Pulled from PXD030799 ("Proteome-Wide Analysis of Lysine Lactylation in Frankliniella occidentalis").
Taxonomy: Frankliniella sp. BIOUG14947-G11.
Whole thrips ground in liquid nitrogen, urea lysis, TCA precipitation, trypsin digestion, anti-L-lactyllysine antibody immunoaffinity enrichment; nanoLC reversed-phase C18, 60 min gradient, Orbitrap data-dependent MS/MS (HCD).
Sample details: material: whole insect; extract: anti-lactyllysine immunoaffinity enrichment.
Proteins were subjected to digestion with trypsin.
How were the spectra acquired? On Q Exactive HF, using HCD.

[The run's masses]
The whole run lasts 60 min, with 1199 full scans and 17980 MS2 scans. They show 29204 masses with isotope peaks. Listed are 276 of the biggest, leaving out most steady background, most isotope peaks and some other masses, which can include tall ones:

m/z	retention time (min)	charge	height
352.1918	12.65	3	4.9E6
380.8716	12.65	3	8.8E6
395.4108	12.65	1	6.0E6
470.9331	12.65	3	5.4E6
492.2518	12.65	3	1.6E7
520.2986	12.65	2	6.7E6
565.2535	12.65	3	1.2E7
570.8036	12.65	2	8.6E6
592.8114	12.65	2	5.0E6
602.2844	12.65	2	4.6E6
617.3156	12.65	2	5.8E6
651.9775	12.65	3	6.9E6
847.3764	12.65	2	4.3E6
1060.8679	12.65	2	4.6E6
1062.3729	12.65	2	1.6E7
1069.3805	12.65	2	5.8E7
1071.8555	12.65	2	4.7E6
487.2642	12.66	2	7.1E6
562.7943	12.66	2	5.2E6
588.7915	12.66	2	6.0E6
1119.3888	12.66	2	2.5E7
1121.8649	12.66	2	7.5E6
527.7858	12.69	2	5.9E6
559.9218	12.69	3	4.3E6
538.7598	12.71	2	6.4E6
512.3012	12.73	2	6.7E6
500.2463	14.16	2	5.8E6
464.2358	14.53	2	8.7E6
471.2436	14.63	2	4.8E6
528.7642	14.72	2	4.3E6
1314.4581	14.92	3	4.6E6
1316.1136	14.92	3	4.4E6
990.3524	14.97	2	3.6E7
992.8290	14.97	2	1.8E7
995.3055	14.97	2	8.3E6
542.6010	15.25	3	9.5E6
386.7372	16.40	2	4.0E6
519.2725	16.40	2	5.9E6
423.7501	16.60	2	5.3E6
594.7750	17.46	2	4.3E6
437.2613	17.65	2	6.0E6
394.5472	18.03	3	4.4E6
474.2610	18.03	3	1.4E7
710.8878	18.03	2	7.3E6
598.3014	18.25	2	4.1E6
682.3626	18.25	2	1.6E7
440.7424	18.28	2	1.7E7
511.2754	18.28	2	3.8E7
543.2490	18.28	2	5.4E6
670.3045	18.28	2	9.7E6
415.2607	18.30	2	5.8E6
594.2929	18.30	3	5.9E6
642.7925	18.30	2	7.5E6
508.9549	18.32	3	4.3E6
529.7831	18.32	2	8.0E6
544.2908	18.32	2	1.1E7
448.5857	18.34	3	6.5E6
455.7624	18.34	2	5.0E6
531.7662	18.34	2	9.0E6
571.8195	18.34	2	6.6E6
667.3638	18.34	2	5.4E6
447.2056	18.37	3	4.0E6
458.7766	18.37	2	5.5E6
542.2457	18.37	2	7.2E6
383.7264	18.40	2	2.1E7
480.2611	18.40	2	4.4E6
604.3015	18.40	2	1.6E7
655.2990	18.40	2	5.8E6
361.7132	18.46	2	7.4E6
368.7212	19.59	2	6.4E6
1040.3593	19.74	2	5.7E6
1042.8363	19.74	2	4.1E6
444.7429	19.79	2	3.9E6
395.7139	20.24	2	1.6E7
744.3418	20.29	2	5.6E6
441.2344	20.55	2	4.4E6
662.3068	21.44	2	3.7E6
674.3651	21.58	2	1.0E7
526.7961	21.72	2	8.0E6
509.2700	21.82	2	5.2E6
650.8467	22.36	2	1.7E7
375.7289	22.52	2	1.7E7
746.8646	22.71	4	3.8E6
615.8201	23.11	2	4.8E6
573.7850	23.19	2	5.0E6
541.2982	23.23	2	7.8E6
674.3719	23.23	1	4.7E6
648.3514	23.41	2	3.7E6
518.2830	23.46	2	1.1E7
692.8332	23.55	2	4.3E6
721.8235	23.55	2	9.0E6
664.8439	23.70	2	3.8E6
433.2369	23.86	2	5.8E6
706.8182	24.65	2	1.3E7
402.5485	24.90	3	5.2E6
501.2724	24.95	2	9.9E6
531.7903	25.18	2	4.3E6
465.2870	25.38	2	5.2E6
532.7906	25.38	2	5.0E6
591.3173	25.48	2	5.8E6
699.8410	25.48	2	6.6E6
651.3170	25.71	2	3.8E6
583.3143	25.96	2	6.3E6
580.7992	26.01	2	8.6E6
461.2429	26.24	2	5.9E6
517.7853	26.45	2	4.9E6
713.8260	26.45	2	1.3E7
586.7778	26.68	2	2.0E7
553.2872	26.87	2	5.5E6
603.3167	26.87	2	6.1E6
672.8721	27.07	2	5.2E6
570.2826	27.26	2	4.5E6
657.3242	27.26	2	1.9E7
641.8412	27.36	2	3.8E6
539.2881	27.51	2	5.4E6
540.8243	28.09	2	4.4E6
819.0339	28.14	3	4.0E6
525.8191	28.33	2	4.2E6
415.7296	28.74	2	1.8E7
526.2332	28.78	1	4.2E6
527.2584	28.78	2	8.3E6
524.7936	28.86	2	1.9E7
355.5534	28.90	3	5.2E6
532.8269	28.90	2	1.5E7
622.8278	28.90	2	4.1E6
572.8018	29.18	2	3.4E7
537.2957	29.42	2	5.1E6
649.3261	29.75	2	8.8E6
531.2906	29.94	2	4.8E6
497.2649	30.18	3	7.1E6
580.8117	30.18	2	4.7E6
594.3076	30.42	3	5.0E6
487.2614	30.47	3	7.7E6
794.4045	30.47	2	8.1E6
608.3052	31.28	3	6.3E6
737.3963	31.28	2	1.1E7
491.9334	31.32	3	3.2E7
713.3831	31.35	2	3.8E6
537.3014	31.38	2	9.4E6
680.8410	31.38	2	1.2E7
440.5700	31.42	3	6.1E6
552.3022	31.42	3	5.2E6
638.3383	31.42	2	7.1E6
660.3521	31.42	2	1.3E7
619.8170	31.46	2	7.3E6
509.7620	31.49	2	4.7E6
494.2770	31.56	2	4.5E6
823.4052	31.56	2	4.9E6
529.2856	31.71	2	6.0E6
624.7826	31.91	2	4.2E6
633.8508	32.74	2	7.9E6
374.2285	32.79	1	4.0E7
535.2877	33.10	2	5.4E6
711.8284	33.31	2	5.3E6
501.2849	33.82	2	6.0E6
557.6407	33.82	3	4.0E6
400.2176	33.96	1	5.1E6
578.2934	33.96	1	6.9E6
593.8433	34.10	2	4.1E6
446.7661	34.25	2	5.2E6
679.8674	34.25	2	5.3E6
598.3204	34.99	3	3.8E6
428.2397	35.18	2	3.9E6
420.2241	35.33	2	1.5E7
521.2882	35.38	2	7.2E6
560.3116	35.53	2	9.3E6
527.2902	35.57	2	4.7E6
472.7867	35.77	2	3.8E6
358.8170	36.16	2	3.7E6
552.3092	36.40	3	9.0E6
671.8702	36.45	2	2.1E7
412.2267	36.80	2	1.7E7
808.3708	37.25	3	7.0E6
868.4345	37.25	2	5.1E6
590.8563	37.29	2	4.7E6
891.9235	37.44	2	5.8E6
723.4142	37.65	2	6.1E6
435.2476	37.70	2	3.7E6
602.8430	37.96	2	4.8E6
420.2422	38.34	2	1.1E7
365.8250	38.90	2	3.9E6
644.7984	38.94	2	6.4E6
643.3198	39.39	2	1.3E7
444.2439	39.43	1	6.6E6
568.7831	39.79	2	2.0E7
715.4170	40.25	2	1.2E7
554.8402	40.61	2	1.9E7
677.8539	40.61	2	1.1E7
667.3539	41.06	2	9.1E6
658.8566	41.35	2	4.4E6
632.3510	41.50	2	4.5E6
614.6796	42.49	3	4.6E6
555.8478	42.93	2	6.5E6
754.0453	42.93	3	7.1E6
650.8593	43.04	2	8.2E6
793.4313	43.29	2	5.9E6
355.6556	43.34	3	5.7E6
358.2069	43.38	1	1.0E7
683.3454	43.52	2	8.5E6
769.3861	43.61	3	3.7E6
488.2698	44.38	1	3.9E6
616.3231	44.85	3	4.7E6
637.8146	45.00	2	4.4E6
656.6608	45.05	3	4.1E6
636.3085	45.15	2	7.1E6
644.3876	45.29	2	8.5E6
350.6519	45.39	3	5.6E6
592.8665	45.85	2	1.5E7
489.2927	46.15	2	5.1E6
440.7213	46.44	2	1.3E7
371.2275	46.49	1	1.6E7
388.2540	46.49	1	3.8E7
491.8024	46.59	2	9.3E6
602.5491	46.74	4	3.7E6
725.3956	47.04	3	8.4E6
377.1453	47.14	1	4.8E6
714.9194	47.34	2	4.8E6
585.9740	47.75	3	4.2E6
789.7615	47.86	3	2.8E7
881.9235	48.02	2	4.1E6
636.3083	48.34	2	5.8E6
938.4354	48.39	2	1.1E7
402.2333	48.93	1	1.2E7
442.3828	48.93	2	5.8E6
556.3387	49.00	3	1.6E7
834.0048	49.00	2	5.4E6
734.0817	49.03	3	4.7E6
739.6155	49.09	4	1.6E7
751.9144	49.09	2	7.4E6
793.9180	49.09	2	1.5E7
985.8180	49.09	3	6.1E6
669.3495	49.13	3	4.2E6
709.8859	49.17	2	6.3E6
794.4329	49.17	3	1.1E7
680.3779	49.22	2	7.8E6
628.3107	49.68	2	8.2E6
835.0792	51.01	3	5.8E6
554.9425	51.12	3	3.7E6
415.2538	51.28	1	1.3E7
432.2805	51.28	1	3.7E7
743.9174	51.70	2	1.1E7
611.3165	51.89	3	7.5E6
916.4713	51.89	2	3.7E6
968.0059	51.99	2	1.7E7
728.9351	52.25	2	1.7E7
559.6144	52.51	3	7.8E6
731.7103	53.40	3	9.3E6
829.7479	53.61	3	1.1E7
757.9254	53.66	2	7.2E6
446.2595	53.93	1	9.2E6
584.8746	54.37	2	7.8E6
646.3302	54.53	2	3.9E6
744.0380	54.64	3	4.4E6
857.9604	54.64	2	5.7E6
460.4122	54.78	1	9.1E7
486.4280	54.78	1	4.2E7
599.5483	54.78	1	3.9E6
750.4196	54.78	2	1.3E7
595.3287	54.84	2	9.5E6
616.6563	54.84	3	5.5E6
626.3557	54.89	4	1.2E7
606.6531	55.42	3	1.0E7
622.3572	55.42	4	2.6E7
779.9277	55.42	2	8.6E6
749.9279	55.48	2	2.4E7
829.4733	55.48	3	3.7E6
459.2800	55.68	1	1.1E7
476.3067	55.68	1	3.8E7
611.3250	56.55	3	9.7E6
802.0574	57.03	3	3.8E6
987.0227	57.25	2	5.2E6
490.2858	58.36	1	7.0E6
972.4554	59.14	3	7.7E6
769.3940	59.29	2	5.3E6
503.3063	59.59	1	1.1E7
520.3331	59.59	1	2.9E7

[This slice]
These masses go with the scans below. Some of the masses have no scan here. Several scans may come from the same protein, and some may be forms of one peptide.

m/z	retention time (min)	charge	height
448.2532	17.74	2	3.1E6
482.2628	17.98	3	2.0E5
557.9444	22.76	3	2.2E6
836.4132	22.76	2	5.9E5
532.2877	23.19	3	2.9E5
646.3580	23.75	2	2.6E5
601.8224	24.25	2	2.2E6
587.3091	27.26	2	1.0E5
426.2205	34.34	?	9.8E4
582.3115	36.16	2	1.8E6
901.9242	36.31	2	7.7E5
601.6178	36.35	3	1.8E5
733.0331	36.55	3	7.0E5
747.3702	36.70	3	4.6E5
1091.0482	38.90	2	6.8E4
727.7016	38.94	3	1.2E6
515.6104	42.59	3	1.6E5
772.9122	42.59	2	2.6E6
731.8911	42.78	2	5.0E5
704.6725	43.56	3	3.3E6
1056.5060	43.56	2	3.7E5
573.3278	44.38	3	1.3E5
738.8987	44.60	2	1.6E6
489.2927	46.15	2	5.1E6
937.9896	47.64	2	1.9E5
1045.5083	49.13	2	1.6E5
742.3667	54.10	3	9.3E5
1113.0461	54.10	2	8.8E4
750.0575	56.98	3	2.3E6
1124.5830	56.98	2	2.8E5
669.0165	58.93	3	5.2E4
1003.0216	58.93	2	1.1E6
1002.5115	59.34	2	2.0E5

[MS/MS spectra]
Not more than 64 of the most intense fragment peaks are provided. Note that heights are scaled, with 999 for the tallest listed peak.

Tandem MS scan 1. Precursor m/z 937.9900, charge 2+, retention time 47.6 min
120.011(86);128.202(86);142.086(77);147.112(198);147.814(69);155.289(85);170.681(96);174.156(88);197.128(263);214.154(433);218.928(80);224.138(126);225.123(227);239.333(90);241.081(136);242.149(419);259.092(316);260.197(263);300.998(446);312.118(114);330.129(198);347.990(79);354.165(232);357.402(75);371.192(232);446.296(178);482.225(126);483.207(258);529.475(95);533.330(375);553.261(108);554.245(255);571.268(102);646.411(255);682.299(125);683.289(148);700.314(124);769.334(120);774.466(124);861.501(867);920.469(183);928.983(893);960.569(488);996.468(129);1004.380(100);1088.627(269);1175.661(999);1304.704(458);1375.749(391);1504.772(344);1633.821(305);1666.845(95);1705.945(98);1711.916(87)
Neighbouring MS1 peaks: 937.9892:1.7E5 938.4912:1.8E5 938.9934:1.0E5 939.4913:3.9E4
Interpretation: QLEEAESQVSQLSK[Carboxymethyl]LK
Est. probability: 75%
Source protein: Myosin heavy chain, muscle isoform X3 (LOC113201709, A0A9C6X1S5, Frankliniella occidentalis), if the peptide is right
Ion assignments:
147.112 → y1
214.154 → a2
224.138 → b2-H2O
225.123 → b2-NH3
241.081 → internal EE-H2O
242.149 → b2
259.092 → internal EE
260.197 → y2
312.118 → internal EEA-H2O
330.129 → internal EEA
354.165 → b3-NH3
371.192 → b3
446.296 → y3
482.225 → b4-H2O
483.207 → b4-NH3
533.330 → y4
553.261 → b5-H2O
554.245 → b5-NH3
571.268 → b5
646.411 → y5
682.299 → b6-H2O
683.289 → b6-NH3
700.314 → b6
769.334 → b7-H2O
774.466 → y6
861.501 → y7
928.983 → p-H2O^2
960.569 → y8
996.468 → b9-H2O
1088.627 → y9
1175.661 → y10
1304.704 → y11
1375.749 → y12
1504.772 → y13
1633.821 → y14

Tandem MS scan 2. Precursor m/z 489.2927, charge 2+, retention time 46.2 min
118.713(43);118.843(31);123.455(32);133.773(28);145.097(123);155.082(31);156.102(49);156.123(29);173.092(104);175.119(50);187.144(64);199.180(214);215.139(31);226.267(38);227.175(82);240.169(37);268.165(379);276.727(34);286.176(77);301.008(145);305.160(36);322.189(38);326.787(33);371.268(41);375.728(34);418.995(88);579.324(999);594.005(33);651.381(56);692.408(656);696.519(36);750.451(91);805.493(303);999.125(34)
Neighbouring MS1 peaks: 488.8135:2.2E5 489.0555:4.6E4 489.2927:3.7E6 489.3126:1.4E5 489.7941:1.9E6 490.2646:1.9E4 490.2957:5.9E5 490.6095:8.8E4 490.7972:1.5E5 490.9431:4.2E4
Interpretation: ATLLGK[Lactyl]FR
Est. probability: 90%
Source protein: Myosin heavy chain, muscle isoform X3 (LOC113201709, A0A9C6X1S5, Frankliniella occidentalis)
Ion assignments:
145.097 → a2
155.082 → b2-H2O
173.092 → b2
175.119 → y1
187.144 → internal TL-CO
199.180 → internal LL-CO
215.139 → internal TL
227.175 → internal LL
268.165 → b3-H2O
286.176 → b3
305.160 → y2-NH3
322.189 → y2
579.324 → y4
692.408 → y5
805.493 → y6

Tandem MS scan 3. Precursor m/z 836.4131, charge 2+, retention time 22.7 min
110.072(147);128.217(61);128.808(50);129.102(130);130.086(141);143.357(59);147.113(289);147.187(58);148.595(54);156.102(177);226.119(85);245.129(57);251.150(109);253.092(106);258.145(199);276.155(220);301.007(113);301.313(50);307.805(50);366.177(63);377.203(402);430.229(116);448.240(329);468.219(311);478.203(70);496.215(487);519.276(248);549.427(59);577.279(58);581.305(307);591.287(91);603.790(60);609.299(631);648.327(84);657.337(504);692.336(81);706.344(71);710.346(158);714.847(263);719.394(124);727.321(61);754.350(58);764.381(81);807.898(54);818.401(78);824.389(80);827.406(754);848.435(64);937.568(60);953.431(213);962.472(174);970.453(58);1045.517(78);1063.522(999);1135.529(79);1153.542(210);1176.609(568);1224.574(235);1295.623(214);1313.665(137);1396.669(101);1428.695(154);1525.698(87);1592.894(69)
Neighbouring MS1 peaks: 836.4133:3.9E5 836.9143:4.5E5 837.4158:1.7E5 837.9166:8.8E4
Interpretation: GSVDHLTNEK[Lactyl]AATEK
Est. probability: 90%
Source protein: Myosin heavy chain, muscle isoform X3 (LOC113201709, A0A9C6X1S5, Frankliniella occidentalis)
Ion assignments:
110.072 → imm(H)
129.102 → y1-H2O
130.086 → y1-NH3
147.113 → y1
226.119 → b3-H2O
251.150 → internal HL
253.092 → internal DH
258.145 → y2-H2O
276.155 → y2
366.177 → internal DHL
377.203 → y3
430.229 → y4-H2O
448.240 → y4
468.219 → a5
478.203 → b5-H2O
496.215 → b5
519.276 → y5
577.279 → b10^2
581.305 → a6
591.287 → b6-H2O
603.790 → b11-H2O^2
609.299 → b6
657.337 → y11^2
692.336 → b7-H2O
706.344 → y12-NH3^2
710.346 → b7
714.847 → y12^2
719.394 → y6
754.350 → b14-H2O^2
764.381 → y13^2
807.898 → y14^2
824.389 → b8
827.406 → p-H2O^2
848.435 → y7
953.431 → b9
962.472 → y8
1045.517 → y9-H2O
1063.522 → y9
1135.529 → b10-H2O
1153.542 → b10
1176.609 → y10
1224.574 → b11
1295.623 → b12
1313.665 → y11
1396.669 → b13
1428.695 → y12
1525.698 → b14

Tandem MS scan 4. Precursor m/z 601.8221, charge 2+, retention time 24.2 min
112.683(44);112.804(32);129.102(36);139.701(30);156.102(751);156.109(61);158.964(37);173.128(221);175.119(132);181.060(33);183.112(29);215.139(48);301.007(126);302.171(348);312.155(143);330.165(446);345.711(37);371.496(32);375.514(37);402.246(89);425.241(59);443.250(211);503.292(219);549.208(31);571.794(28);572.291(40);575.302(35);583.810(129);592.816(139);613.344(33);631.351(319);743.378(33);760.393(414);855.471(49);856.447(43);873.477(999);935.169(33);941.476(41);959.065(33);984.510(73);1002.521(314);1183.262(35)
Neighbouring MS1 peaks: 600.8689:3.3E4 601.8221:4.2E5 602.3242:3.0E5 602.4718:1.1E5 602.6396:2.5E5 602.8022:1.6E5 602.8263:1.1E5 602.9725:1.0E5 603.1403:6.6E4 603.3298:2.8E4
Interpretation: K[Lactyl]ELEQTVQR
Est. probability: 90%
Source protein: Myosin heavy chain, muscle isoform X3 (LOC113201709, A0A9C6X1S5, Frankliniella occidentalis)
Ion assignments:
173.128 → a1
175.119 → y1
302.171 → a2
312.155 → b2-H2O
330.165 → b2
402.246 → y3
425.241 → b3-H2O
443.250 → b3
503.292 → y4
572.291 → b4
592.816 → p-H2O^2
613.344 → y5-H2O
631.351 → y5
760.393 → y6
855.471 → y7-H2O
856.447 → y7-NH3
873.477 → y7
984.510 → y8-H2O
1002.521 → y8

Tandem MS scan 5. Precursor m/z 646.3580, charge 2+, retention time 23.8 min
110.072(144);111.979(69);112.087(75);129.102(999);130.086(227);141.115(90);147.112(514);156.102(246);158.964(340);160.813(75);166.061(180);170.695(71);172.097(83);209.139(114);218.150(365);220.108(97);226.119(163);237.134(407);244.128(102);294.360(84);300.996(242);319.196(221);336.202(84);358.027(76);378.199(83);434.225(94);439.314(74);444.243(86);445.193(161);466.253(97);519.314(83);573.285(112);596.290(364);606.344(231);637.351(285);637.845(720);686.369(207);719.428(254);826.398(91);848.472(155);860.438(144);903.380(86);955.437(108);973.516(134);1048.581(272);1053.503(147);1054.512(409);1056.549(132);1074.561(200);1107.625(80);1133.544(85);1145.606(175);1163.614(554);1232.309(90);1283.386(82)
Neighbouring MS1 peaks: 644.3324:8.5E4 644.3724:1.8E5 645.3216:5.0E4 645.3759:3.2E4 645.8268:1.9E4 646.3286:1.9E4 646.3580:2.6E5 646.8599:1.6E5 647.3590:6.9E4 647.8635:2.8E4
Interpretation: KDK[Lactyl]EISSLTAK
Est. probability: 90%
Source protein: Myosin heavy chain, muscle isoform X3 (LOC113201709, A0A9C6X1S5, Frankliniella occidentalis)
Ion assignments:
129.102 → y1-H2O
130.086 → y1-NH3
147.112 → y1
218.150 → y2
226.119 → b2-H2O
244.128 → b2
319.196 → y3
378.199 → b6-H2O^2
444.243 → b3
445.193 → internal DK[Lactyl]E
519.314 → y5
573.285 → b4
606.344 → y6
637.351 → p-H2O^2
637.845 → p-NH3^2
686.369 → b5
719.428 → y7
848.472 → y8
860.438 → b7
973.516 → b8
1048.581 → y9
1056.549 → b9-H2O
1074.561 → b9
1145.606 → b10
1163.614 → y10

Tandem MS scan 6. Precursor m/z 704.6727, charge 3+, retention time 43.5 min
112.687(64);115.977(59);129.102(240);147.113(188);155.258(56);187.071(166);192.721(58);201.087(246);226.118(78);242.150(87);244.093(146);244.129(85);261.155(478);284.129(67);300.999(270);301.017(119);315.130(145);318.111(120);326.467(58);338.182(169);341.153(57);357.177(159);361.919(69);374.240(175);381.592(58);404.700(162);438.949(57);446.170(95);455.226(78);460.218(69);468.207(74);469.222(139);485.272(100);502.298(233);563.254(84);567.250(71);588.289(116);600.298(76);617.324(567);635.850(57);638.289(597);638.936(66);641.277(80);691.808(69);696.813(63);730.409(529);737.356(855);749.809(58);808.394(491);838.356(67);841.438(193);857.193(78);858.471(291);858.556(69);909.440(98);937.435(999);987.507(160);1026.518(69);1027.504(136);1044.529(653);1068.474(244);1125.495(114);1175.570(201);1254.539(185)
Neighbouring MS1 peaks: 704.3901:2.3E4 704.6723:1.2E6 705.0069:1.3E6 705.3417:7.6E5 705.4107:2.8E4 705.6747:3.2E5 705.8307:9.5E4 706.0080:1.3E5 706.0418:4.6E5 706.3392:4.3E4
Interpretation: K[Lactyl]HNDAVAEMGEQIDQLNK
Est. probability: 90%
Source protein: Myosin heavy chain, muscle isoform X3 (LOC113201709, A0A9C6X1S5, Frankliniella occidentalis)
Ion assignments:
129.102 → y1-H2O
147.113 → y1
187.071 → internal DA
201.087 → internal AE
242.150 → internal QI
244.093 → internal DQ
244.129 → y2-NH3
261.155 → y2
284.129 → b4^2
315.130 → internal GEQ
318.111 → internal EMG
338.182 → b2
357.177 → internal QID
374.240 → y3
404.700 → b7^2
446.170 → internal MGEQ
460.218 → b8-H2O^2
469.222 → b8^2
485.272 → y4-NH3
502.298 → y4
563.254 → b10^2
567.250 → b4
588.289 → y10^2
600.298 → y5-NH3
617.324 → y5
638.289 → b5
691.808 → b12^2
730.409 → y6
737.356 → b6
808.394 → b7
841.438 → y7-NH3
858.471 → y7
909.440 → a8
937.435 → b8
987.507 → y8
1026.518 → y9-H2O
1027.504 → y9-NH3
1044.529 → y9
1068.474 → b9
1125.495 → b10
1175.570 → y10
1254.539 → b11

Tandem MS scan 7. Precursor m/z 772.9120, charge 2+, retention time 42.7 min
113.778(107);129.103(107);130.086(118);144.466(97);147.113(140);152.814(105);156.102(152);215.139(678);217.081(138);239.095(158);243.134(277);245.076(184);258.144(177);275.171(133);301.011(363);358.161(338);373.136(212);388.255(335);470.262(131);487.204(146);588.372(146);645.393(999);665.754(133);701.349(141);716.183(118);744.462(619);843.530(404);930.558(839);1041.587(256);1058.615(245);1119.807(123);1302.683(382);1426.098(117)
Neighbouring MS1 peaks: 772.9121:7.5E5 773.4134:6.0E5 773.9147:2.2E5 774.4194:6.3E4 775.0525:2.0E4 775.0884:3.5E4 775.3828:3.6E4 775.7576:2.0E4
Interpretation: LEDEQSVVGK[Lactyl]LQK
Est. probability: 90%
Source protein: Myosin heavy chain, muscle isoform X3 (LOC113201709, A0A9C6X1S5, Frankliniella occidentalis)
Ion assignments:
129.103 → y1-H2O
130.086 → y1-NH3
147.113 → y1
215.139 → a2
217.081 → internal ED-CO
243.134 → b2
245.076 → internal ED
258.144 → y2-NH3
275.171 → y2
358.161 → b3
373.136 → internal DEQ
388.255 → y3
487.204 → b4
588.372 → y4
645.393 → y5
744.462 → y6
843.530 → y7
930.558 → y8
1041.587 → y9-NH3
1058.615 → y9
1302.683 → y11

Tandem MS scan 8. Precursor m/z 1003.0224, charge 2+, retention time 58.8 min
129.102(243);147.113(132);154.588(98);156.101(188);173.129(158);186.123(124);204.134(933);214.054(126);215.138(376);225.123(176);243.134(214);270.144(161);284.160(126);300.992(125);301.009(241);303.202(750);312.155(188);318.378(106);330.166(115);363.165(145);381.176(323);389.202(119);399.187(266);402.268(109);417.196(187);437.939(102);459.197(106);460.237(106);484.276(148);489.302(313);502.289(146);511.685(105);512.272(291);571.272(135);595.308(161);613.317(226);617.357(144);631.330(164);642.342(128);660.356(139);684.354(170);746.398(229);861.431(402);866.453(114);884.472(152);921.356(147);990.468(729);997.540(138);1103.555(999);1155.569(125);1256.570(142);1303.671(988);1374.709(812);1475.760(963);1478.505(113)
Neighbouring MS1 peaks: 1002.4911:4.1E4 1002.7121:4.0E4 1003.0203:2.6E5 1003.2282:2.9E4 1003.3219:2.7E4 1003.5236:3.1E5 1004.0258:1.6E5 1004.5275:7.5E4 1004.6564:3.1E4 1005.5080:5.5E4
Interpretation: EISSLTAK[Lactyl]LEDEQSVVGK
Est. probability: 90%
Source protein: Myosin heavy chain, muscle isoform X3 (LOC113201709, A0A9C6X1S5, Frankliniella occidentalis)
Ion assignments:
129.102 → y1-H2O
147.113 → y1
186.123 → y2-H2O
204.134 → y2
215.138 → a2
225.123 → b2-H2O
243.134 → b2
303.202 → y3
312.155 → b3-H2O
330.166 → b3
389.202 → a4
399.187 → b4-H2O
402.268 → y4
417.196 → b4
489.302 → y5
512.272 → b5-H2O
613.317 → b6-H2O
617.357 → y6
631.330 → b6
684.354 → b7-H2O
746.398 → y7
861.431 → y8
884.472 → b8-H2O
990.468 → y9
1103.555 → y10
1303.671 → y11
1374.709 → y12
1475.760 → y13

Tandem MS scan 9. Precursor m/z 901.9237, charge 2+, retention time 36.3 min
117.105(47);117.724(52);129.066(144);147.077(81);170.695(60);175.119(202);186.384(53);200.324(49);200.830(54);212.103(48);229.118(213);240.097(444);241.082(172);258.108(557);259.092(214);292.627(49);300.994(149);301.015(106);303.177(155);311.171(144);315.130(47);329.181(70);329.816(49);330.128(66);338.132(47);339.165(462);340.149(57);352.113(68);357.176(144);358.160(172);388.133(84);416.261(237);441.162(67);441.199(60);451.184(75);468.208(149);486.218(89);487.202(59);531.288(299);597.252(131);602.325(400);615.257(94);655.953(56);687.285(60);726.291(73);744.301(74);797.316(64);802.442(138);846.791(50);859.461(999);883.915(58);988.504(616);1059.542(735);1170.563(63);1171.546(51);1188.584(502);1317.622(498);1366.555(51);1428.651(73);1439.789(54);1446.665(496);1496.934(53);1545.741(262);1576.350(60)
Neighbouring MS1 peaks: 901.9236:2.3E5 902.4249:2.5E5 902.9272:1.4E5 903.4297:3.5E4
Interpretation: EQVEEEAEGK[Lactyl]ADLQR
Est. probability: 90%
Source protein: Myosin heavy chain, muscle isoform X3 (LOC113201709, A0A9C6X1S5, Frankliniella occidentalis)
Ion assignments:
175.119 → y1
229.118 → internal VE
240.097 → b2-H2O
241.082 → b2-NH3
258.108 → b2
259.092 → internal EE
303.177 → y2
329.181 → a3
330.128 → internal EEA
339.165 → b3-H2O
340.149 → b3-NH3
357.176 → b3
358.160 → internal VEE
388.133 → internal EEE
416.261 → y3
468.208 → b4-H2O
486.218 → b4
487.202 → internal VEEE
531.288 → y4
597.252 → b5-H2O
602.325 → y5
615.257 → b5
726.291 → b6-H2O
744.301 → b6
802.442 → y6
859.461 → y7
988.504 → y8
1059.542 → y9
1170.563 → y10-H2O
1188.584 → y10
1317.622 → y11
1428.651 → y12-H2O
1446.665 → y12
1545.741 → y13

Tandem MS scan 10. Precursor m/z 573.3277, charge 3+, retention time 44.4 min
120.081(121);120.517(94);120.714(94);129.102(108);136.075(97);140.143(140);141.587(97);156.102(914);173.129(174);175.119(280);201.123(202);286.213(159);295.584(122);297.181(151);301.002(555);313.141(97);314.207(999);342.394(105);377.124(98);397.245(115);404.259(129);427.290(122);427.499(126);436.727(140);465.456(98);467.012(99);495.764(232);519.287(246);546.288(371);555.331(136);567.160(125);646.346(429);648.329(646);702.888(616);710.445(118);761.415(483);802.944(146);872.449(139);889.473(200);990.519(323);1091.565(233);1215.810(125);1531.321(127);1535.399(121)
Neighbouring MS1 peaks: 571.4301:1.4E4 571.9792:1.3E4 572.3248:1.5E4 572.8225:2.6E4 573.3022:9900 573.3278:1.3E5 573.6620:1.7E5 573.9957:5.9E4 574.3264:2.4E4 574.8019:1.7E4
Interpretation: LK[Lactyl]ISLTTQLEDTKR
Est. probability: 90%
Source protein: Myosin heavy chain, muscle isoform X3 (LOC113201709, A0A9C6X1S5, Frankliniella occidentalis)
Ion assignments:
173.129 → internal IS-CO
175.119 → y1
201.123 → internal IS
286.213 → a2
297.181 → b2-NH3
314.207 → b2
404.259 → y3
427.290 → b3
436.727 → y7-NH3^2
495.764 → y8^2
519.287 → y4
546.288 → y9^2
646.346 → y11^2
648.329 → y5
702.888 → y12^2
710.445 → b6-H2O
761.415 → y6
802.944 → y13^2
872.449 → y7-NH3
889.473 → y7
990.519 → y8
1091.565 → y9

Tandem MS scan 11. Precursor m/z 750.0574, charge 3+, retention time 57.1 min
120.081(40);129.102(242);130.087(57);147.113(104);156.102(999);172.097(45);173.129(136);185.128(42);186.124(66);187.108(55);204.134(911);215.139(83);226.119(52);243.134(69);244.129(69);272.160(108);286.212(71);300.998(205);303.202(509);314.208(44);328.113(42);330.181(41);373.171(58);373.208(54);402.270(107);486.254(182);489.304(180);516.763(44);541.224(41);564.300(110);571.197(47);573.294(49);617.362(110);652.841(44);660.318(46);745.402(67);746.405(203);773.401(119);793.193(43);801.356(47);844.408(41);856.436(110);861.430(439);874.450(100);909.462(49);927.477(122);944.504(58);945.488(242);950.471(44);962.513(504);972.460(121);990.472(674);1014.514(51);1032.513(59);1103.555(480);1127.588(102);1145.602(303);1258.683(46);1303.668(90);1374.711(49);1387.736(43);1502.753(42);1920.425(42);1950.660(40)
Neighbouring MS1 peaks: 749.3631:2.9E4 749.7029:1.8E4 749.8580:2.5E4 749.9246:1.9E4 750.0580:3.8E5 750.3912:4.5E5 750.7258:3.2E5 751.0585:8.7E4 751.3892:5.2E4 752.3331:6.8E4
Against scan 8, the neutral mass is about 243.12 Da heavier. The peaks in common include that scan's y5, y6, y7, y8, y9, y10, y11 and y12. Moved by the same mass: that scan's b2 to 486.254 (b4 here), b4 to 660.318 (b6 here), b6 to 874.450 (b8 here).
Interpretation: DKEISSLTAK[Lactyl]LEDEQSVVGK
Est. probability: 90%
Source protein: Myosin heavy chain, muscle isoform X3 (LOC113201709, A0A9C6X1S5, Frankliniella occidentalis)
Ion assignments:
129.102 → y1-H2O
130.087 → y1-NH3
147.113 → y1
186.124 → y2-H2O
187.108 → y2-NH3
204.134 → y2
215.139 → internal LT
226.119 → b2-H2O
243.134 → internal EI
244.129 → b2
272.160 → internal AK[Lactyl]
286.212 → internal K[Lactyl]L-CO
303.202 → y3
314.208 → internal K[Lactyl]L
373.171 → b3
373.208 → internal TAK[Lactyl]
402.270 → y4
486.254 → b4
489.304 → y5
564.300 → b10-H2O^2
617.362 → y6
660.318 → b6
745.402 → a7
746.405 → y7
773.401 → b7
844.408 → y8-NH3
856.436 → b8-H2O
861.430 → y8
874.450 → b8
927.477 → b9-H2O
945.488 → b9
972.460 → y9-H2O
990.472 → y9
1103.555 → y10
1127.588 → b10-H2O
1145.602 → b10
1258.683 → b11
1303.668 → y11
1374.711 → y12
1387.736 → b12
1502.753 → b13

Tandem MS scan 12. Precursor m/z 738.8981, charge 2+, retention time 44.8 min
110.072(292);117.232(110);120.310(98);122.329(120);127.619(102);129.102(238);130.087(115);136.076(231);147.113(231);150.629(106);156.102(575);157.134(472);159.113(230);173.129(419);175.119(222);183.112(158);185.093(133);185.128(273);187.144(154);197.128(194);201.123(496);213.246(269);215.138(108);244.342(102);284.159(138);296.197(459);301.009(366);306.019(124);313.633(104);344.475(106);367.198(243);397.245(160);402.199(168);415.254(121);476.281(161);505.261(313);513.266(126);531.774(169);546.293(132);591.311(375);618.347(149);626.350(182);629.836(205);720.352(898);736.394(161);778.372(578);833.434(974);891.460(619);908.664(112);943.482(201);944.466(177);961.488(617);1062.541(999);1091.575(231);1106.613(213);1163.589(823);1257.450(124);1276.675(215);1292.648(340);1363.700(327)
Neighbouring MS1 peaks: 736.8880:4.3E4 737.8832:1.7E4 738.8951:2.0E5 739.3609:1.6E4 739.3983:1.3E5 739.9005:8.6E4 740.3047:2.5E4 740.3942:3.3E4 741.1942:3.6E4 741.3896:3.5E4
Interpretation: ISLTTQLEDTK[Lactyl]R
Est. probability: 75%
Source protein: Myosin heavy chain, muscle isoform X3 (LOC113201709, A0A9C6X1S5, Frankliniella occidentalis), if the peptide is right
Ion assignments:
173.129 → a2
175.119 → y1
183.112 → b2-H2O
187.144 → internal LT-CO
197.128 → internal LT-H2O
201.123 → b2
215.138 → internal LT
296.197 → b3-H2O
397.245 → b4-H2O
415.254 → b4
476.281 → y3
531.774 → y8^2
591.311 → y4
626.350 → b6-H2O
629.836 → y10-H2O^2
720.352 → y5
833.434 → y6
943.482 → y7-H2O
944.466 → y7-NH3
961.488 → y7
1062.541 → y8
1163.589 → y9
1276.675 → y10
1363.700 → y11

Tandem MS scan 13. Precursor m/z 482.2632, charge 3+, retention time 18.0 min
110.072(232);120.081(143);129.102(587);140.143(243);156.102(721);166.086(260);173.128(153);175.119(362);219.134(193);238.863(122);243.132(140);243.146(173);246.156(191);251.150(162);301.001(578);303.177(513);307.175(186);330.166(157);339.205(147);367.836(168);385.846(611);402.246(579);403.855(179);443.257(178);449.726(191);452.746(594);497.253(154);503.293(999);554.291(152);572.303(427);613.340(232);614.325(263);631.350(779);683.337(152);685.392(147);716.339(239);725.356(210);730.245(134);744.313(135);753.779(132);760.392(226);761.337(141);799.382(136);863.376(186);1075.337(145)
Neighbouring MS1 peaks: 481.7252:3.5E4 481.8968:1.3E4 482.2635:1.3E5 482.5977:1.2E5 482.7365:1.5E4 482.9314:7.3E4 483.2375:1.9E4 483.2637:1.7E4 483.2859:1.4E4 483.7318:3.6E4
Relative to scan 4, this peptide measures about 242.14 Da heavier. Recurring here: scan 4's y1, y3, y4, y5 and y6. Moved by the same mass: that scan's b2 to 572.303 (b4 here), b3 to 685.392 (b5 here).
Interpretation: NKK[Lactyl]ELEQTVQR
Est. probability: 80%
Competing matches: NK[Lactyl]KELEQTVQR, probability 5%
Source protein: Myosin heavy chain, muscle isoform X3 (LOC113201709, A0A9C6X1S5, Frankliniella occidentalis)
Ion assignments for the first candidate:
175.119 → y1
243.132 → internal EL
243.146 → b2
303.177 → y2
307.175 → y5-H2O^2
330.166 → internal K[Lactyl]E
402.246 → y3
443.257 → b3
503.293 → y4
554.291 → b4-H2O
572.303 → b4
613.340 → y5-H2O
614.325 → y5-NH3
631.350 → y5
685.392 → b5
760.392 → y6

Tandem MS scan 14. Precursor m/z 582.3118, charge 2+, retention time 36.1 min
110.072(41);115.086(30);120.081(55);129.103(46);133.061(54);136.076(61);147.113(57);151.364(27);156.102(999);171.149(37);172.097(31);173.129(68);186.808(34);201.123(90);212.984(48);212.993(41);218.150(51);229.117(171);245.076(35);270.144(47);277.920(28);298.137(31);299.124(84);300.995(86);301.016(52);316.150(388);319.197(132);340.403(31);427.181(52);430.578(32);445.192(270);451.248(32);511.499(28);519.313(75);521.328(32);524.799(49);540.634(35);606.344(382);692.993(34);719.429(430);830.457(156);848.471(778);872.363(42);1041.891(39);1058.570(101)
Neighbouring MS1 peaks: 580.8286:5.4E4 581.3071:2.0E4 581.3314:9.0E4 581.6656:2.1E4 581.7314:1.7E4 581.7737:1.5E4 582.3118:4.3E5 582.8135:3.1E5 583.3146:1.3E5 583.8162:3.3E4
Compared with scan 5, this peptide measures about 128.09 Da lighter. The peaks in common include scan 5's y1, y2, y3, y5, y6, y7 and y8. Shifted by that mass: scan 5's b3 to 316.150 (b2 here), b4 to 445.192 (b3 here).
Interpretation: DK[Lactyl]EISSLTAK
Est. probability: 90%
Source protein: Myosin heavy chain, muscle isoform X3 (LOC113201709, A0A9C6X1S5, Frankliniella occidentalis)
Ion assignments:
129.103 → y1-H2O
147.113 → y1
201.123 → y2-NH3
218.150 → y2
298.137 → b2-H2O
299.124 → b2-NH3
316.150 → b2
319.197 → y3
427.181 → b3-H2O
445.192 → b3
519.313 → y5
524.799 → y9^2
606.344 → y6
719.429 → y7
830.457 → y8-H2O
848.471 → y8

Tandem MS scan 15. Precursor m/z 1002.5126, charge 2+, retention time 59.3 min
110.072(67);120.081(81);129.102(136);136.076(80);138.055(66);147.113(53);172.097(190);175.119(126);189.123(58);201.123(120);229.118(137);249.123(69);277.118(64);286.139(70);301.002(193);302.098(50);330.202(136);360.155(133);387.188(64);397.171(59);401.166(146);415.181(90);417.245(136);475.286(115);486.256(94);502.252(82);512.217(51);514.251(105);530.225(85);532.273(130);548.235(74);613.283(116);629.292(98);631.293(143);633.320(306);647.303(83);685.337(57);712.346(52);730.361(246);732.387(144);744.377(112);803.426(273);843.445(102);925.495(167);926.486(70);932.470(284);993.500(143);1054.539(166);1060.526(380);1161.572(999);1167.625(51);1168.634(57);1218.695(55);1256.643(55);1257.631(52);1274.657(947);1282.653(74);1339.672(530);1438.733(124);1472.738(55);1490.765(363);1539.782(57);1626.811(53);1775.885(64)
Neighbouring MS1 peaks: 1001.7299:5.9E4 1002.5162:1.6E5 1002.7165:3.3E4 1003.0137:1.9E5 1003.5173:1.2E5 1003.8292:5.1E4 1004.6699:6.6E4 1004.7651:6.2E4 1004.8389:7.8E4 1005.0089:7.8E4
Interpretation: VEGDLK[hydroxyisobutyryl]LTQEAVTDLER picked at isotope +2
Est. probability: 90%
Source protein: Myosin heavy chain, muscle isoform X3 (LOC113201709, A0A9C6X1S5, Frankliniella occidentalis)
Ion assignments:
175.119 → y1
201.123 → a2
229.118 → b2
286.139 → b3
302.098 → internal EGD
387.188 → internal AVTD
401.166 → b4
415.181 → internal EGDL
417.245 → y3
486.256 → a5
514.251 → b5
532.273 → y4
633.320 → y5
732.387 → y6
803.426 → y7
925.495 → b8-NH3
932.470 → y8
1060.526 → y9
1161.572 → y10
1256.643 → y11-H2O
1257.631 → y11-NH3
1274.657 → y11

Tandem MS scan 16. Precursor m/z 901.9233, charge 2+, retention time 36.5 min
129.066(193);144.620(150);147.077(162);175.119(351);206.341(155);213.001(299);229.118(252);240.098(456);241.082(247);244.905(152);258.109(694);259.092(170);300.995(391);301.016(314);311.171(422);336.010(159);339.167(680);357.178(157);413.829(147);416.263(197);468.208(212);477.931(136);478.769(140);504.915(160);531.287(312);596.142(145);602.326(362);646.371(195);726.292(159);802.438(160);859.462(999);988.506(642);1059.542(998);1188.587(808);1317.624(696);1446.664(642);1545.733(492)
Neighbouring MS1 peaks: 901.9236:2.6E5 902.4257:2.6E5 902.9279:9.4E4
Same precursor as scan 9 and at about the same time. Recurring here: scan 9's y6, y7, y8, y9, y10, y11, y12 and y13.
Interpretation: EQVEEEAEGK[Lactyl]ADLQR
Est. probability: 90%
Source protein: Myosin heavy chain, muscle isoform X3 (LOC113201709, A0A9C6X1S5, Frankliniella occidentalis)
Ion assignments:
175.119 → y1
229.118 → internal VE
240.098 → b2-H2O
241.082 → b2-NH3
258.109 → b2
259.092 → internal EE
339.167 → b3-H2O
357.178 → b3
416.263 → y3
468.208 → b4-H2O
531.287 → y4
602.326 → y5
726.292 → b6-H2O
802.438 → y6
859.462 → y7
988.506 → y8
1059.542 → y9
1188.587 → y10
1317.624 → y11
1446.664 → y12
1545.733 → y13

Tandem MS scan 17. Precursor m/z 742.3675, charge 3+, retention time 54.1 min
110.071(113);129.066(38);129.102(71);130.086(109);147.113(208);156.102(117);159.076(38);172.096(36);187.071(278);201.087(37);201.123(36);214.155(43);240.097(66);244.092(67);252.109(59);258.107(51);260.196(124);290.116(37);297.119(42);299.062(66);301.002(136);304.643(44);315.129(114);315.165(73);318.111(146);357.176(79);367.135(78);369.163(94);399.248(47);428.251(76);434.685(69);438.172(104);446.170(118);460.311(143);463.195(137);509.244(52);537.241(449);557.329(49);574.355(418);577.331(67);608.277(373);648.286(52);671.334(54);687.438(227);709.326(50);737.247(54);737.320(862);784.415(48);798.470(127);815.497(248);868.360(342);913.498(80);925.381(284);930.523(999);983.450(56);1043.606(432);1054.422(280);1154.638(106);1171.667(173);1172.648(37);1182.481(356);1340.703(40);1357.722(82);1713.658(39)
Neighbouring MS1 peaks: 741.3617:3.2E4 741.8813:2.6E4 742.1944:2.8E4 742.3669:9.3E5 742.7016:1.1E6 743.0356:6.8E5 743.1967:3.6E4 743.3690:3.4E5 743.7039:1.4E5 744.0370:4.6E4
Interpretation: HNDAVAEMGEQIDQLNK[Lactyl]LK
Est. probability: 90%
Source protein: Myosin heavy chain, muscle isoform X3 (LOC113201709, A0A9C6X1S5, Frankliniella occidentalis)
Ion assignments:
110.071 → imm(H)
129.102 → y1-H2O
130.086 → y1-NH3
147.113 → y1
159.076 → internal DA-CO
187.071 → internal DA
201.087 → internal AE
240.097 → internal EQ-H2O
244.092 → internal DQ
252.109 → b2
258.107 → internal EQ
260.196 → y2
297.119 → internal GEQ-H2O
304.643 → b6^2
315.129 → internal GEQ
315.165 → internal NK[Lactyl]
318.111 → internal EMG
357.176 → internal QID
367.135 → b3
369.163 → b7^2
428.251 → internal LNK[Lactyl]
434.685 → b8^2
438.172 → b4
446.170 → internal MGEQ
460.311 → y3
463.195 → b9^2
509.244 → a5
537.241 → b5
557.329 → y4-NH3
574.355 → y4
577.331 → y9-H2O^2
608.277 → b6
648.286 → b12^2
687.438 → y5
709.326 → a7
737.320 → b7
798.470 → y6-NH3
815.497 → y6
868.360 → b8
913.498 → y7-NH3
925.381 → b9
930.523 → y7
983.450 → b17^2
1043.606 → y8
1054.422 → b10
1154.638 → y9-NH3
1171.667 → y9
1182.481 → b11
1340.703 → y11-NH3
1357.722 → y11

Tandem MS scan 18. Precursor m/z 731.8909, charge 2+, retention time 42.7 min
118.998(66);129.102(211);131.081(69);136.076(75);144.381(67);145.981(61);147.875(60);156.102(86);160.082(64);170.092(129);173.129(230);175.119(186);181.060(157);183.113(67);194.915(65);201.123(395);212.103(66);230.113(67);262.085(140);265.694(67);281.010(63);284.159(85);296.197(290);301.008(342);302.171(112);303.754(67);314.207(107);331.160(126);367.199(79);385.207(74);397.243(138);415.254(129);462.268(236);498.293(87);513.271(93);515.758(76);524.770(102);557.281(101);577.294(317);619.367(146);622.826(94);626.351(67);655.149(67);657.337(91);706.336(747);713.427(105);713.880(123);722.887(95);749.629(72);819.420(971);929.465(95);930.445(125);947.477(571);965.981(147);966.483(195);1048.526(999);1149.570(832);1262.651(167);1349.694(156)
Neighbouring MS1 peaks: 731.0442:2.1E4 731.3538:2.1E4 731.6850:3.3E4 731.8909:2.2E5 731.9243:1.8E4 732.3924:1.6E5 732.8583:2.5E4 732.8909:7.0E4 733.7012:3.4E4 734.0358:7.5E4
Interpretation: ISLTTQLEDTK[Carboxymethyl]R
Est. probability: 75%
Source protein: Myosin heavy chain, muscle isoform X3 (LOC113201709, A0A9C6X1S5, Frankliniella occidentalis), if the peptide is right
Ion assignments:
173.129 → a2
175.119 → y1
183.113 → b2-H2O
201.123 → b2
212.103 → internal TQ-H2O
230.113 → internal TQ
284.159 → internal SLT-H2O
296.197 → b3-H2O
302.171 → internal SLT
314.207 → b3
331.160 → internal TTQ
397.243 → b4-H2O
415.254 → b4
462.268 → y3
498.293 → b5-H2O
515.758 → y8-H2O^2
524.770 → y8^2
577.294 → y4
622.826 → y10-H2O^2
626.351 → b6-H2O
706.336 → y5
722.887 → p-H2O^2
819.420 → y6
929.465 → y7-H2O
930.445 → y7-NH3
947.477 → y7
1048.526 → y8
1149.570 → y9
1262.651 → y10
1349.694 → y11

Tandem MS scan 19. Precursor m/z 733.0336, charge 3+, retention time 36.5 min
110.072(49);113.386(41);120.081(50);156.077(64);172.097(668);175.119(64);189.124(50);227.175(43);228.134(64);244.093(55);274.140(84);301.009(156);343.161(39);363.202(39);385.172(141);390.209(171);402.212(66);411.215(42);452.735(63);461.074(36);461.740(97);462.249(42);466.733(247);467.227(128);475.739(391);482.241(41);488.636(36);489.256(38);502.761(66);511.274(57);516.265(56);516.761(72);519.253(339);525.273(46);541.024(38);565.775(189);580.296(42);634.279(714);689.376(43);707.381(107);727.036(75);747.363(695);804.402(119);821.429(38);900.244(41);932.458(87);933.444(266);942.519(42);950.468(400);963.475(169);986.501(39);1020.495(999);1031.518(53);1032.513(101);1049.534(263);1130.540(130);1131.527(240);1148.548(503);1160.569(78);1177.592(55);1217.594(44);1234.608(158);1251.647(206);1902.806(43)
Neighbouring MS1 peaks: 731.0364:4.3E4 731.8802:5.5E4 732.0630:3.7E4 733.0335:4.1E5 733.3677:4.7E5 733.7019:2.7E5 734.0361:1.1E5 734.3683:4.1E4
Interpretation: QLQHSLNEVQGK[hydroxyisobutyryl]LDETNR picked at isotope +2
Est. probability: 50%
Competing matches: QLQHSLNEVQ[Deamidated]GK[hydroxyisobutyryl]LDETNR picked at isotope +1, probability 40%
Source protein: Myosin heavy chain, muscle isoform X3 (LOC113201709, A0A9C6X1S5, Frankliniella occidentalis)
Ion assignments for the first candidate:
110.072 → imm(H)
175.119 → y1
228.134 → internal LN
244.093 → internal NE
343.161 → internal NEV
390.209 → y3
402.212 → b7-H2O^2
411.215 → b7^2
466.733 → b8-H2O^2
467.227 → b8-NH3^2
475.739 → b8^2
489.256 → b4-H2O
516.265 → b9-H2O^2
516.761 → b9-NH3^2
519.253 → y4
525.273 → b9^2
580.296 → b10-H2O^2
634.279 → y5
689.376 → b6-H2O
707.381 → b6
747.363 → y6
804.402 → b7-NH3
821.429 → b7
932.458 → b8-H2O
933.444 → b8-NH3
950.468 → b8
1031.518 → b9-H2O
1032.513 → b9-NH3
1049.534 → b9
1160.569 → b10-NH3
1177.592 → b10
1217.594 → b11-NH3
1234.608 → b11

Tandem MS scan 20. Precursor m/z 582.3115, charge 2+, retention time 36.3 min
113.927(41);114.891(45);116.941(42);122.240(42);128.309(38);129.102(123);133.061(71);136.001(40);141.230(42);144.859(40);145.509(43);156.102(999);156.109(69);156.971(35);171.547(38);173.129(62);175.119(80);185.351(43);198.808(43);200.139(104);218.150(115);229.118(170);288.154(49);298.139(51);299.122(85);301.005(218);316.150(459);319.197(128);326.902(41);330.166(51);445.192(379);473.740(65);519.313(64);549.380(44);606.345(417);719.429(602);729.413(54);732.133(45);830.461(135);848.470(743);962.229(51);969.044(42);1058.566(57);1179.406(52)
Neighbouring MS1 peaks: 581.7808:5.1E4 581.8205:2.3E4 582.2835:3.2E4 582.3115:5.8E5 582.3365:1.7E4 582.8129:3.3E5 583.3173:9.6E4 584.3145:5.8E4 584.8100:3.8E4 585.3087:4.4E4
Same precursor as scan 14 and at about the same time. The peaks in common include that scan's b2, b3, y2, y3, y5, y6, y7 and y8.
Interpretation: DK[Lactyl]EISSLTAK
Est. probability: 90%
Source protein: Myosin heavy chain, muscle isoform X3 (LOC113201709, A0A9C6X1S5, Frankliniella occidentalis)
Ion assignments:
129.102 → y1-H2O
200.139 → y2-H2O
218.150 → y2
288.154 → a2
298.139 → b2-H2O
299.122 → b2-NH3
316.150 → b2
319.197 → y3
330.166 → internal K[Lactyl]E
445.192 → b3
473.740 → b8^2
519.313 → y5
606.345 → y6
719.429 → y7
830.461 → y8-H2O
848.470 → y8

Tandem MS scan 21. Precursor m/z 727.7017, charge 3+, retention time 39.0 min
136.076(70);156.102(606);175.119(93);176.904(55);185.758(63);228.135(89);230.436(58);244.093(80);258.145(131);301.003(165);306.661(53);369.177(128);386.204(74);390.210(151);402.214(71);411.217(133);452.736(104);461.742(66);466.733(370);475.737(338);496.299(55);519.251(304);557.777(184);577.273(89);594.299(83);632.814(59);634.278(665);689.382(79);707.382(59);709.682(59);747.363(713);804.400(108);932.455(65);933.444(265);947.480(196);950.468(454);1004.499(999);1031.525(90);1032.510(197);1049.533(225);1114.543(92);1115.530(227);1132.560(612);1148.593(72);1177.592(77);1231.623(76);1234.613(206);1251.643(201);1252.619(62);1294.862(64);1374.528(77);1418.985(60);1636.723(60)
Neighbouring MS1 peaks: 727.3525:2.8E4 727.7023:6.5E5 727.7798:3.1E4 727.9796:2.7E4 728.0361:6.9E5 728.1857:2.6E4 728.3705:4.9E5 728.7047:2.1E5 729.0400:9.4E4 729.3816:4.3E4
Interpretation: QLQHSLNEVQGK[Lactyl]LDETNR
Est. probability: 90%
Source protein: Myosin heavy chain, muscle isoform X3 (LOC113201709, A0A9C6X1S5, Frankliniella occidentalis)
Ion assignments:
175.119 → y1
228.135 → internal LN
244.093 → internal NE
258.145 → internal GK[Lactyl]
386.204 → internal QGK[Lactyl]
390.210 → y3
402.214 → b7-H2O^2
411.217 → b7^2
466.733 → b8-H2O^2
475.737 → b8^2
519.251 → y4
557.777 → y9-H2O^2
577.273 → b5-NH3
594.299 → b5
634.278 → y5
707.382 → b6
747.363 → y6
804.400 → b7-NH3
932.455 → b8-H2O
933.444 → b8-NH3
947.480 → y7
950.468 → b8
1004.499 → y8
1031.525 → b9-H2O
1032.510 → b9-NH3
1049.533 → b9
1114.543 → y9-H2O
1115.530 → y9-NH3
1132.560 → y9
1177.592 → b10
1231.623 → y10
1234.613 → b11

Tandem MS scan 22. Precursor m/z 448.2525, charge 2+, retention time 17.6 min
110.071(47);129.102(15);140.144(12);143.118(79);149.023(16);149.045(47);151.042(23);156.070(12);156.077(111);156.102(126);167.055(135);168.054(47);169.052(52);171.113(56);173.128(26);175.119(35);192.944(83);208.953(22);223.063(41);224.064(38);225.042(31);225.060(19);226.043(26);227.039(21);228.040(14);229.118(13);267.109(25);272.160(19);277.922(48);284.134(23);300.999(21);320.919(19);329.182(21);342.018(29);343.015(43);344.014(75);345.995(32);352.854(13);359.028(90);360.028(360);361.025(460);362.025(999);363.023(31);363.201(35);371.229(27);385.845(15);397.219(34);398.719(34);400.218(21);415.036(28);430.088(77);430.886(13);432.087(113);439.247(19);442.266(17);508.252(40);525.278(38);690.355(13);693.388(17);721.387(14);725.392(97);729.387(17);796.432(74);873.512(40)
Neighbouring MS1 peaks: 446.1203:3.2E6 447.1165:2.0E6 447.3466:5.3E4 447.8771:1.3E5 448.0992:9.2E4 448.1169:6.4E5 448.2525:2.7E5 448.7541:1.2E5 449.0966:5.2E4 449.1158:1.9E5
Interpretation: VAK[Lactyl]QLQH
Est. probability: 90%
Source protein: Myosin heavy chain, muscle isoform X3 (LOC113201709, A0A9C6X1S5, Frankliniella occidentalis)
Ion assignments:
110.071 → imm(H)
143.118 → a2
156.077 → y1
171.113 → b2
267.109 → y2-NH3
284.134 → y2
363.201 → y5^2
371.229 → b3
397.219 → y3
398.719 → y6^2
439.247 → p-H2O^2
508.252 → y4-NH3
525.278 → y4
725.392 → y5
796.432 → y6

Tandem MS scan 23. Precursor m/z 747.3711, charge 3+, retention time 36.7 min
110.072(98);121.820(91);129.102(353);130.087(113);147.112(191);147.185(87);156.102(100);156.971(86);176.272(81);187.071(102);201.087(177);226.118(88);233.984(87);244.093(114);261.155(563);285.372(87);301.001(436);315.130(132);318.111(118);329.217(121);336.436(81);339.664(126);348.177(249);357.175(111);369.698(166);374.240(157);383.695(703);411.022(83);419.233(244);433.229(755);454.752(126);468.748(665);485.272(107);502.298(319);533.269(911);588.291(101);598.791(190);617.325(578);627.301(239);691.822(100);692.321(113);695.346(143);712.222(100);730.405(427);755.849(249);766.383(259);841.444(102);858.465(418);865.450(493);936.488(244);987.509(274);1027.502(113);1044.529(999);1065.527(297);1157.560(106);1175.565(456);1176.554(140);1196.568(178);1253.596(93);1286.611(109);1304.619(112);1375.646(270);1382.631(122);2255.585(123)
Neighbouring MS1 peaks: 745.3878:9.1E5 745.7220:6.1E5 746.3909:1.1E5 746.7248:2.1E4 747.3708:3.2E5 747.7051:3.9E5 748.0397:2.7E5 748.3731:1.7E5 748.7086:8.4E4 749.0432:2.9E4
Relative to scan 6, the neutral mass is about 128.10 Da heavier. Recurring here: that scan's y4, y5, y6, y7, y8, y9, y10 and y10^2. Shifted by that mass, divided by the ion's charge: scan 6's b4 to 695.346 (b5 here), b4^2 to 348.177 (b5^2 here), b5 to 766.383 (b6 here), b6 to 865.450 (b7 here), b7 to 936.488 (b8 here).
Interpretation: KK[Lactyl]HNDAVAEMGEQIDQLNK
Est. probability: 80%
Competing matches: K[Lactyl]KHNDAVAEMGEQIDQLNK, probability 5%
Source protein: Myosin heavy chain, muscle isoform X3 (LOC113201709, A0A9C6X1S5, Frankliniella occidentalis)
Ion assignments for the first candidate:
110.072 → imm(H)
129.102 → y1-H2O
130.087 → y1-NH3
147.112 → y1
187.071 → internal DA
201.087 → internal AE
244.093 → internal DQ
261.155 → y2
315.130 → internal GEQ
318.111 → internal EMG
329.217 → b2
339.664 → b5-NH3^2
348.177 → b5^2
357.175 → internal QID
374.240 → y3
383.695 → b6^2
433.229 → b7^2
468.748 → b8^2
485.272 → y4-NH3
502.298 → y4
533.269 → b9^2
588.291 → y10^2
598.791 → b10^2
617.325 → y5
627.301 → b11^2
691.822 → b12^2
692.321 → b12^2+i
695.346 → b5
730.405 → y6
755.849 → b13^2
766.383 → b6
841.444 → y7-NH3
858.465 → y7
865.450 → b7
936.488 → b8
987.509 → y8
1027.502 → y9-NH3
1044.529 → y9
1065.527 → b9
1157.560 → y10-H2O
1175.565 → y10
1196.568 → b10
1253.596 → b11
1286.611 → y11-H2O
1304.619 → y11
1375.646 → y12
1382.631 → b12

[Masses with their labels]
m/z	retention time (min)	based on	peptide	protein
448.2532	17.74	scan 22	VAK[Lactyl]QLQH	Myosin heavy chain, muscle isoform X3 (A0A9C6X1S5)
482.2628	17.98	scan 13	NKK[Lactyl]ELEQTVQR (site uncertain)	Myosin heavy chain, muscle isoform X3 (A0A9C6X1S5)
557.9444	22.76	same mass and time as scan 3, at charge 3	GSVDHLTNEK[Lactyl]AATEK	Myosin heavy chain, muscle isoform X3 (A0A9C6X1S5)
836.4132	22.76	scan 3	GSVDHLTNEK[Lactyl]AATEK	Myosin heavy chain, muscle isoform X3 (A0A9C6X1S5)
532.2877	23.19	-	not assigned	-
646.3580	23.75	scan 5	KDK[Lactyl]EISSLTAK	Myosin heavy chain, muscle isoform X3 (A0A9C6X1S5)
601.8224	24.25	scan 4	K[Lactyl]ELEQTVQR	Myosin heavy chain, muscle isoform X3 (A0A9C6X1S5)
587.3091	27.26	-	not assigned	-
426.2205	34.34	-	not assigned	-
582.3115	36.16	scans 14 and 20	DK[Lactyl]EISSLTAK	Myosin heavy chain, muscle isoform X3 (A0A9C6X1S5)
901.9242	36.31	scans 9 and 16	EQVEEEAEGK[Lactyl]ADLQR	Myosin heavy chain, muscle isoform X3 (A0A9C6X1S5)
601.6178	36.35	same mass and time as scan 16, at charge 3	EQVEEEAEGK[Lactyl]ADLQR	Myosin heavy chain, muscle isoform X3 (A0A9C6X1S5)
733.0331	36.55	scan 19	QLQHSLNEVQGK[hydroxyisobutyryl]LDETNR picked at isotope +2 (uncertain)	Myosin heavy chain, muscle isoform X3 (A0A9C6X1S5)
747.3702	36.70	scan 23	KK[Lactyl]HNDAVAEMGEQIDQLNK (site uncertain)	Myosin heavy chain, muscle isoform X3 (A0A9C6X1S5)
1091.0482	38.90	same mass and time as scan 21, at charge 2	QLQHSLNEVQGK[Lactyl]LDETNR	Myosin heavy chain, muscle isoform X3 (A0A9C6X1S5)
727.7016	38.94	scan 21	QLQHSLNEVQGK[Lactyl]LDETNR	Myosin heavy chain, muscle isoform X3 (A0A9C6X1S5)
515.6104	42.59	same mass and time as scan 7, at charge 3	LEDEQSVVGK[Lactyl]LQK	Myosin heavy chain, muscle isoform X3 (A0A9C6X1S5)
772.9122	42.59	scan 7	LEDEQSVVGK[Lactyl]LQK	Myosin heavy chain, muscle isoform X3 (A0A9C6X1S5)
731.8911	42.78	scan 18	ISLTTQLEDTK[Carboxymethyl]R (uncertain)	Myosin heavy chain, muscle isoform X3 (A0A9C6X1S5), if the peptide is right
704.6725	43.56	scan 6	K[Lactyl]HNDAVAEMGEQIDQLNK	Myosin heavy chain, muscle isoform X3 (A0A9C6X1S5)
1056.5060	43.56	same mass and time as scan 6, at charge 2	K[Lactyl]HNDAVAEMGEQIDQLNK	Myosin heavy chain, muscle isoform X3 (A0A9C6X1S5)
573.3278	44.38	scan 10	LK[Lactyl]ISLTTQLEDTKR	Myosin heavy chain, muscle isoform X3 (A0A9C6X1S5)
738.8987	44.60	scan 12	ISLTTQLEDTK[Lactyl]R (uncertain)	Myosin heavy chain, muscle isoform X3 (A0A9C6X1S5), if the peptide is right
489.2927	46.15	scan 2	ATLLGK[Lactyl]FR	Myosin heavy chain, muscle isoform X3 (A0A9C6X1S5)
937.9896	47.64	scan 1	QLEEAESQVSQLSK[Carboxymethyl]LK (uncertain)	Myosin heavy chain, muscle isoform X3 (A0A9C6X1S5), if the peptide is right
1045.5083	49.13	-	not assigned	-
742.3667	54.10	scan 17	HNDAVAEMGEQIDQLNK[Lactyl]LK	Myosin heavy chain, muscle isoform X3 (A0A9C6X1S5)
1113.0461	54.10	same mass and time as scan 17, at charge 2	HNDAVAEMGEQIDQLNK[Lactyl]LK	Myosin heavy chain, muscle isoform X3 (A0A9C6X1S5)
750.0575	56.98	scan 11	DKEISSLTAK[Lactyl]LEDEQSVVGK	Myosin heavy chain, muscle isoform X3 (A0A9C6X1S5)
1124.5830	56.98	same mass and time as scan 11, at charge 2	DKEISSLTAK[Lactyl]LEDEQSVVGK	Myosin heavy chain, muscle isoform X3 (A0A9C6X1S5)
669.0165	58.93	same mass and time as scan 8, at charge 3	EISSLTAK[Lactyl]LEDEQSVVGK	Myosin heavy chain, muscle isoform X3 (A0A9C6X1S5)
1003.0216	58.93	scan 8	EISSLTAK[Lactyl]LEDEQSVVGK	Myosin heavy chain, muscle isoform X3 (A0A9C6X1S5)
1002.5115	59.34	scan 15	VEGDLK[hydroxyisobutyryl]LTQEAVTDLER picked at isotope +2	Myosin heavy chain, muscle isoform X3 (A0A9C6X1S5)

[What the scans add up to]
- Scans 2, 3, 4, 5, 6, 7, 8, 9, 10, 11, 13, 14, 15, 16, 17, 19, 20, 21, 22 and 23: 17 peptides of Myosin heavy chain, muscle isoform X3 (LOC113201709, A0A9C6X1S5, Frankliniella occidentalis). These scans cover residues 1061-1112, 1200-1220, 1239-1274, 1310-1323, 1333-1340 and 1351-1365 of its 1968 residues. Scans 1, 12 and 18 may belong here too.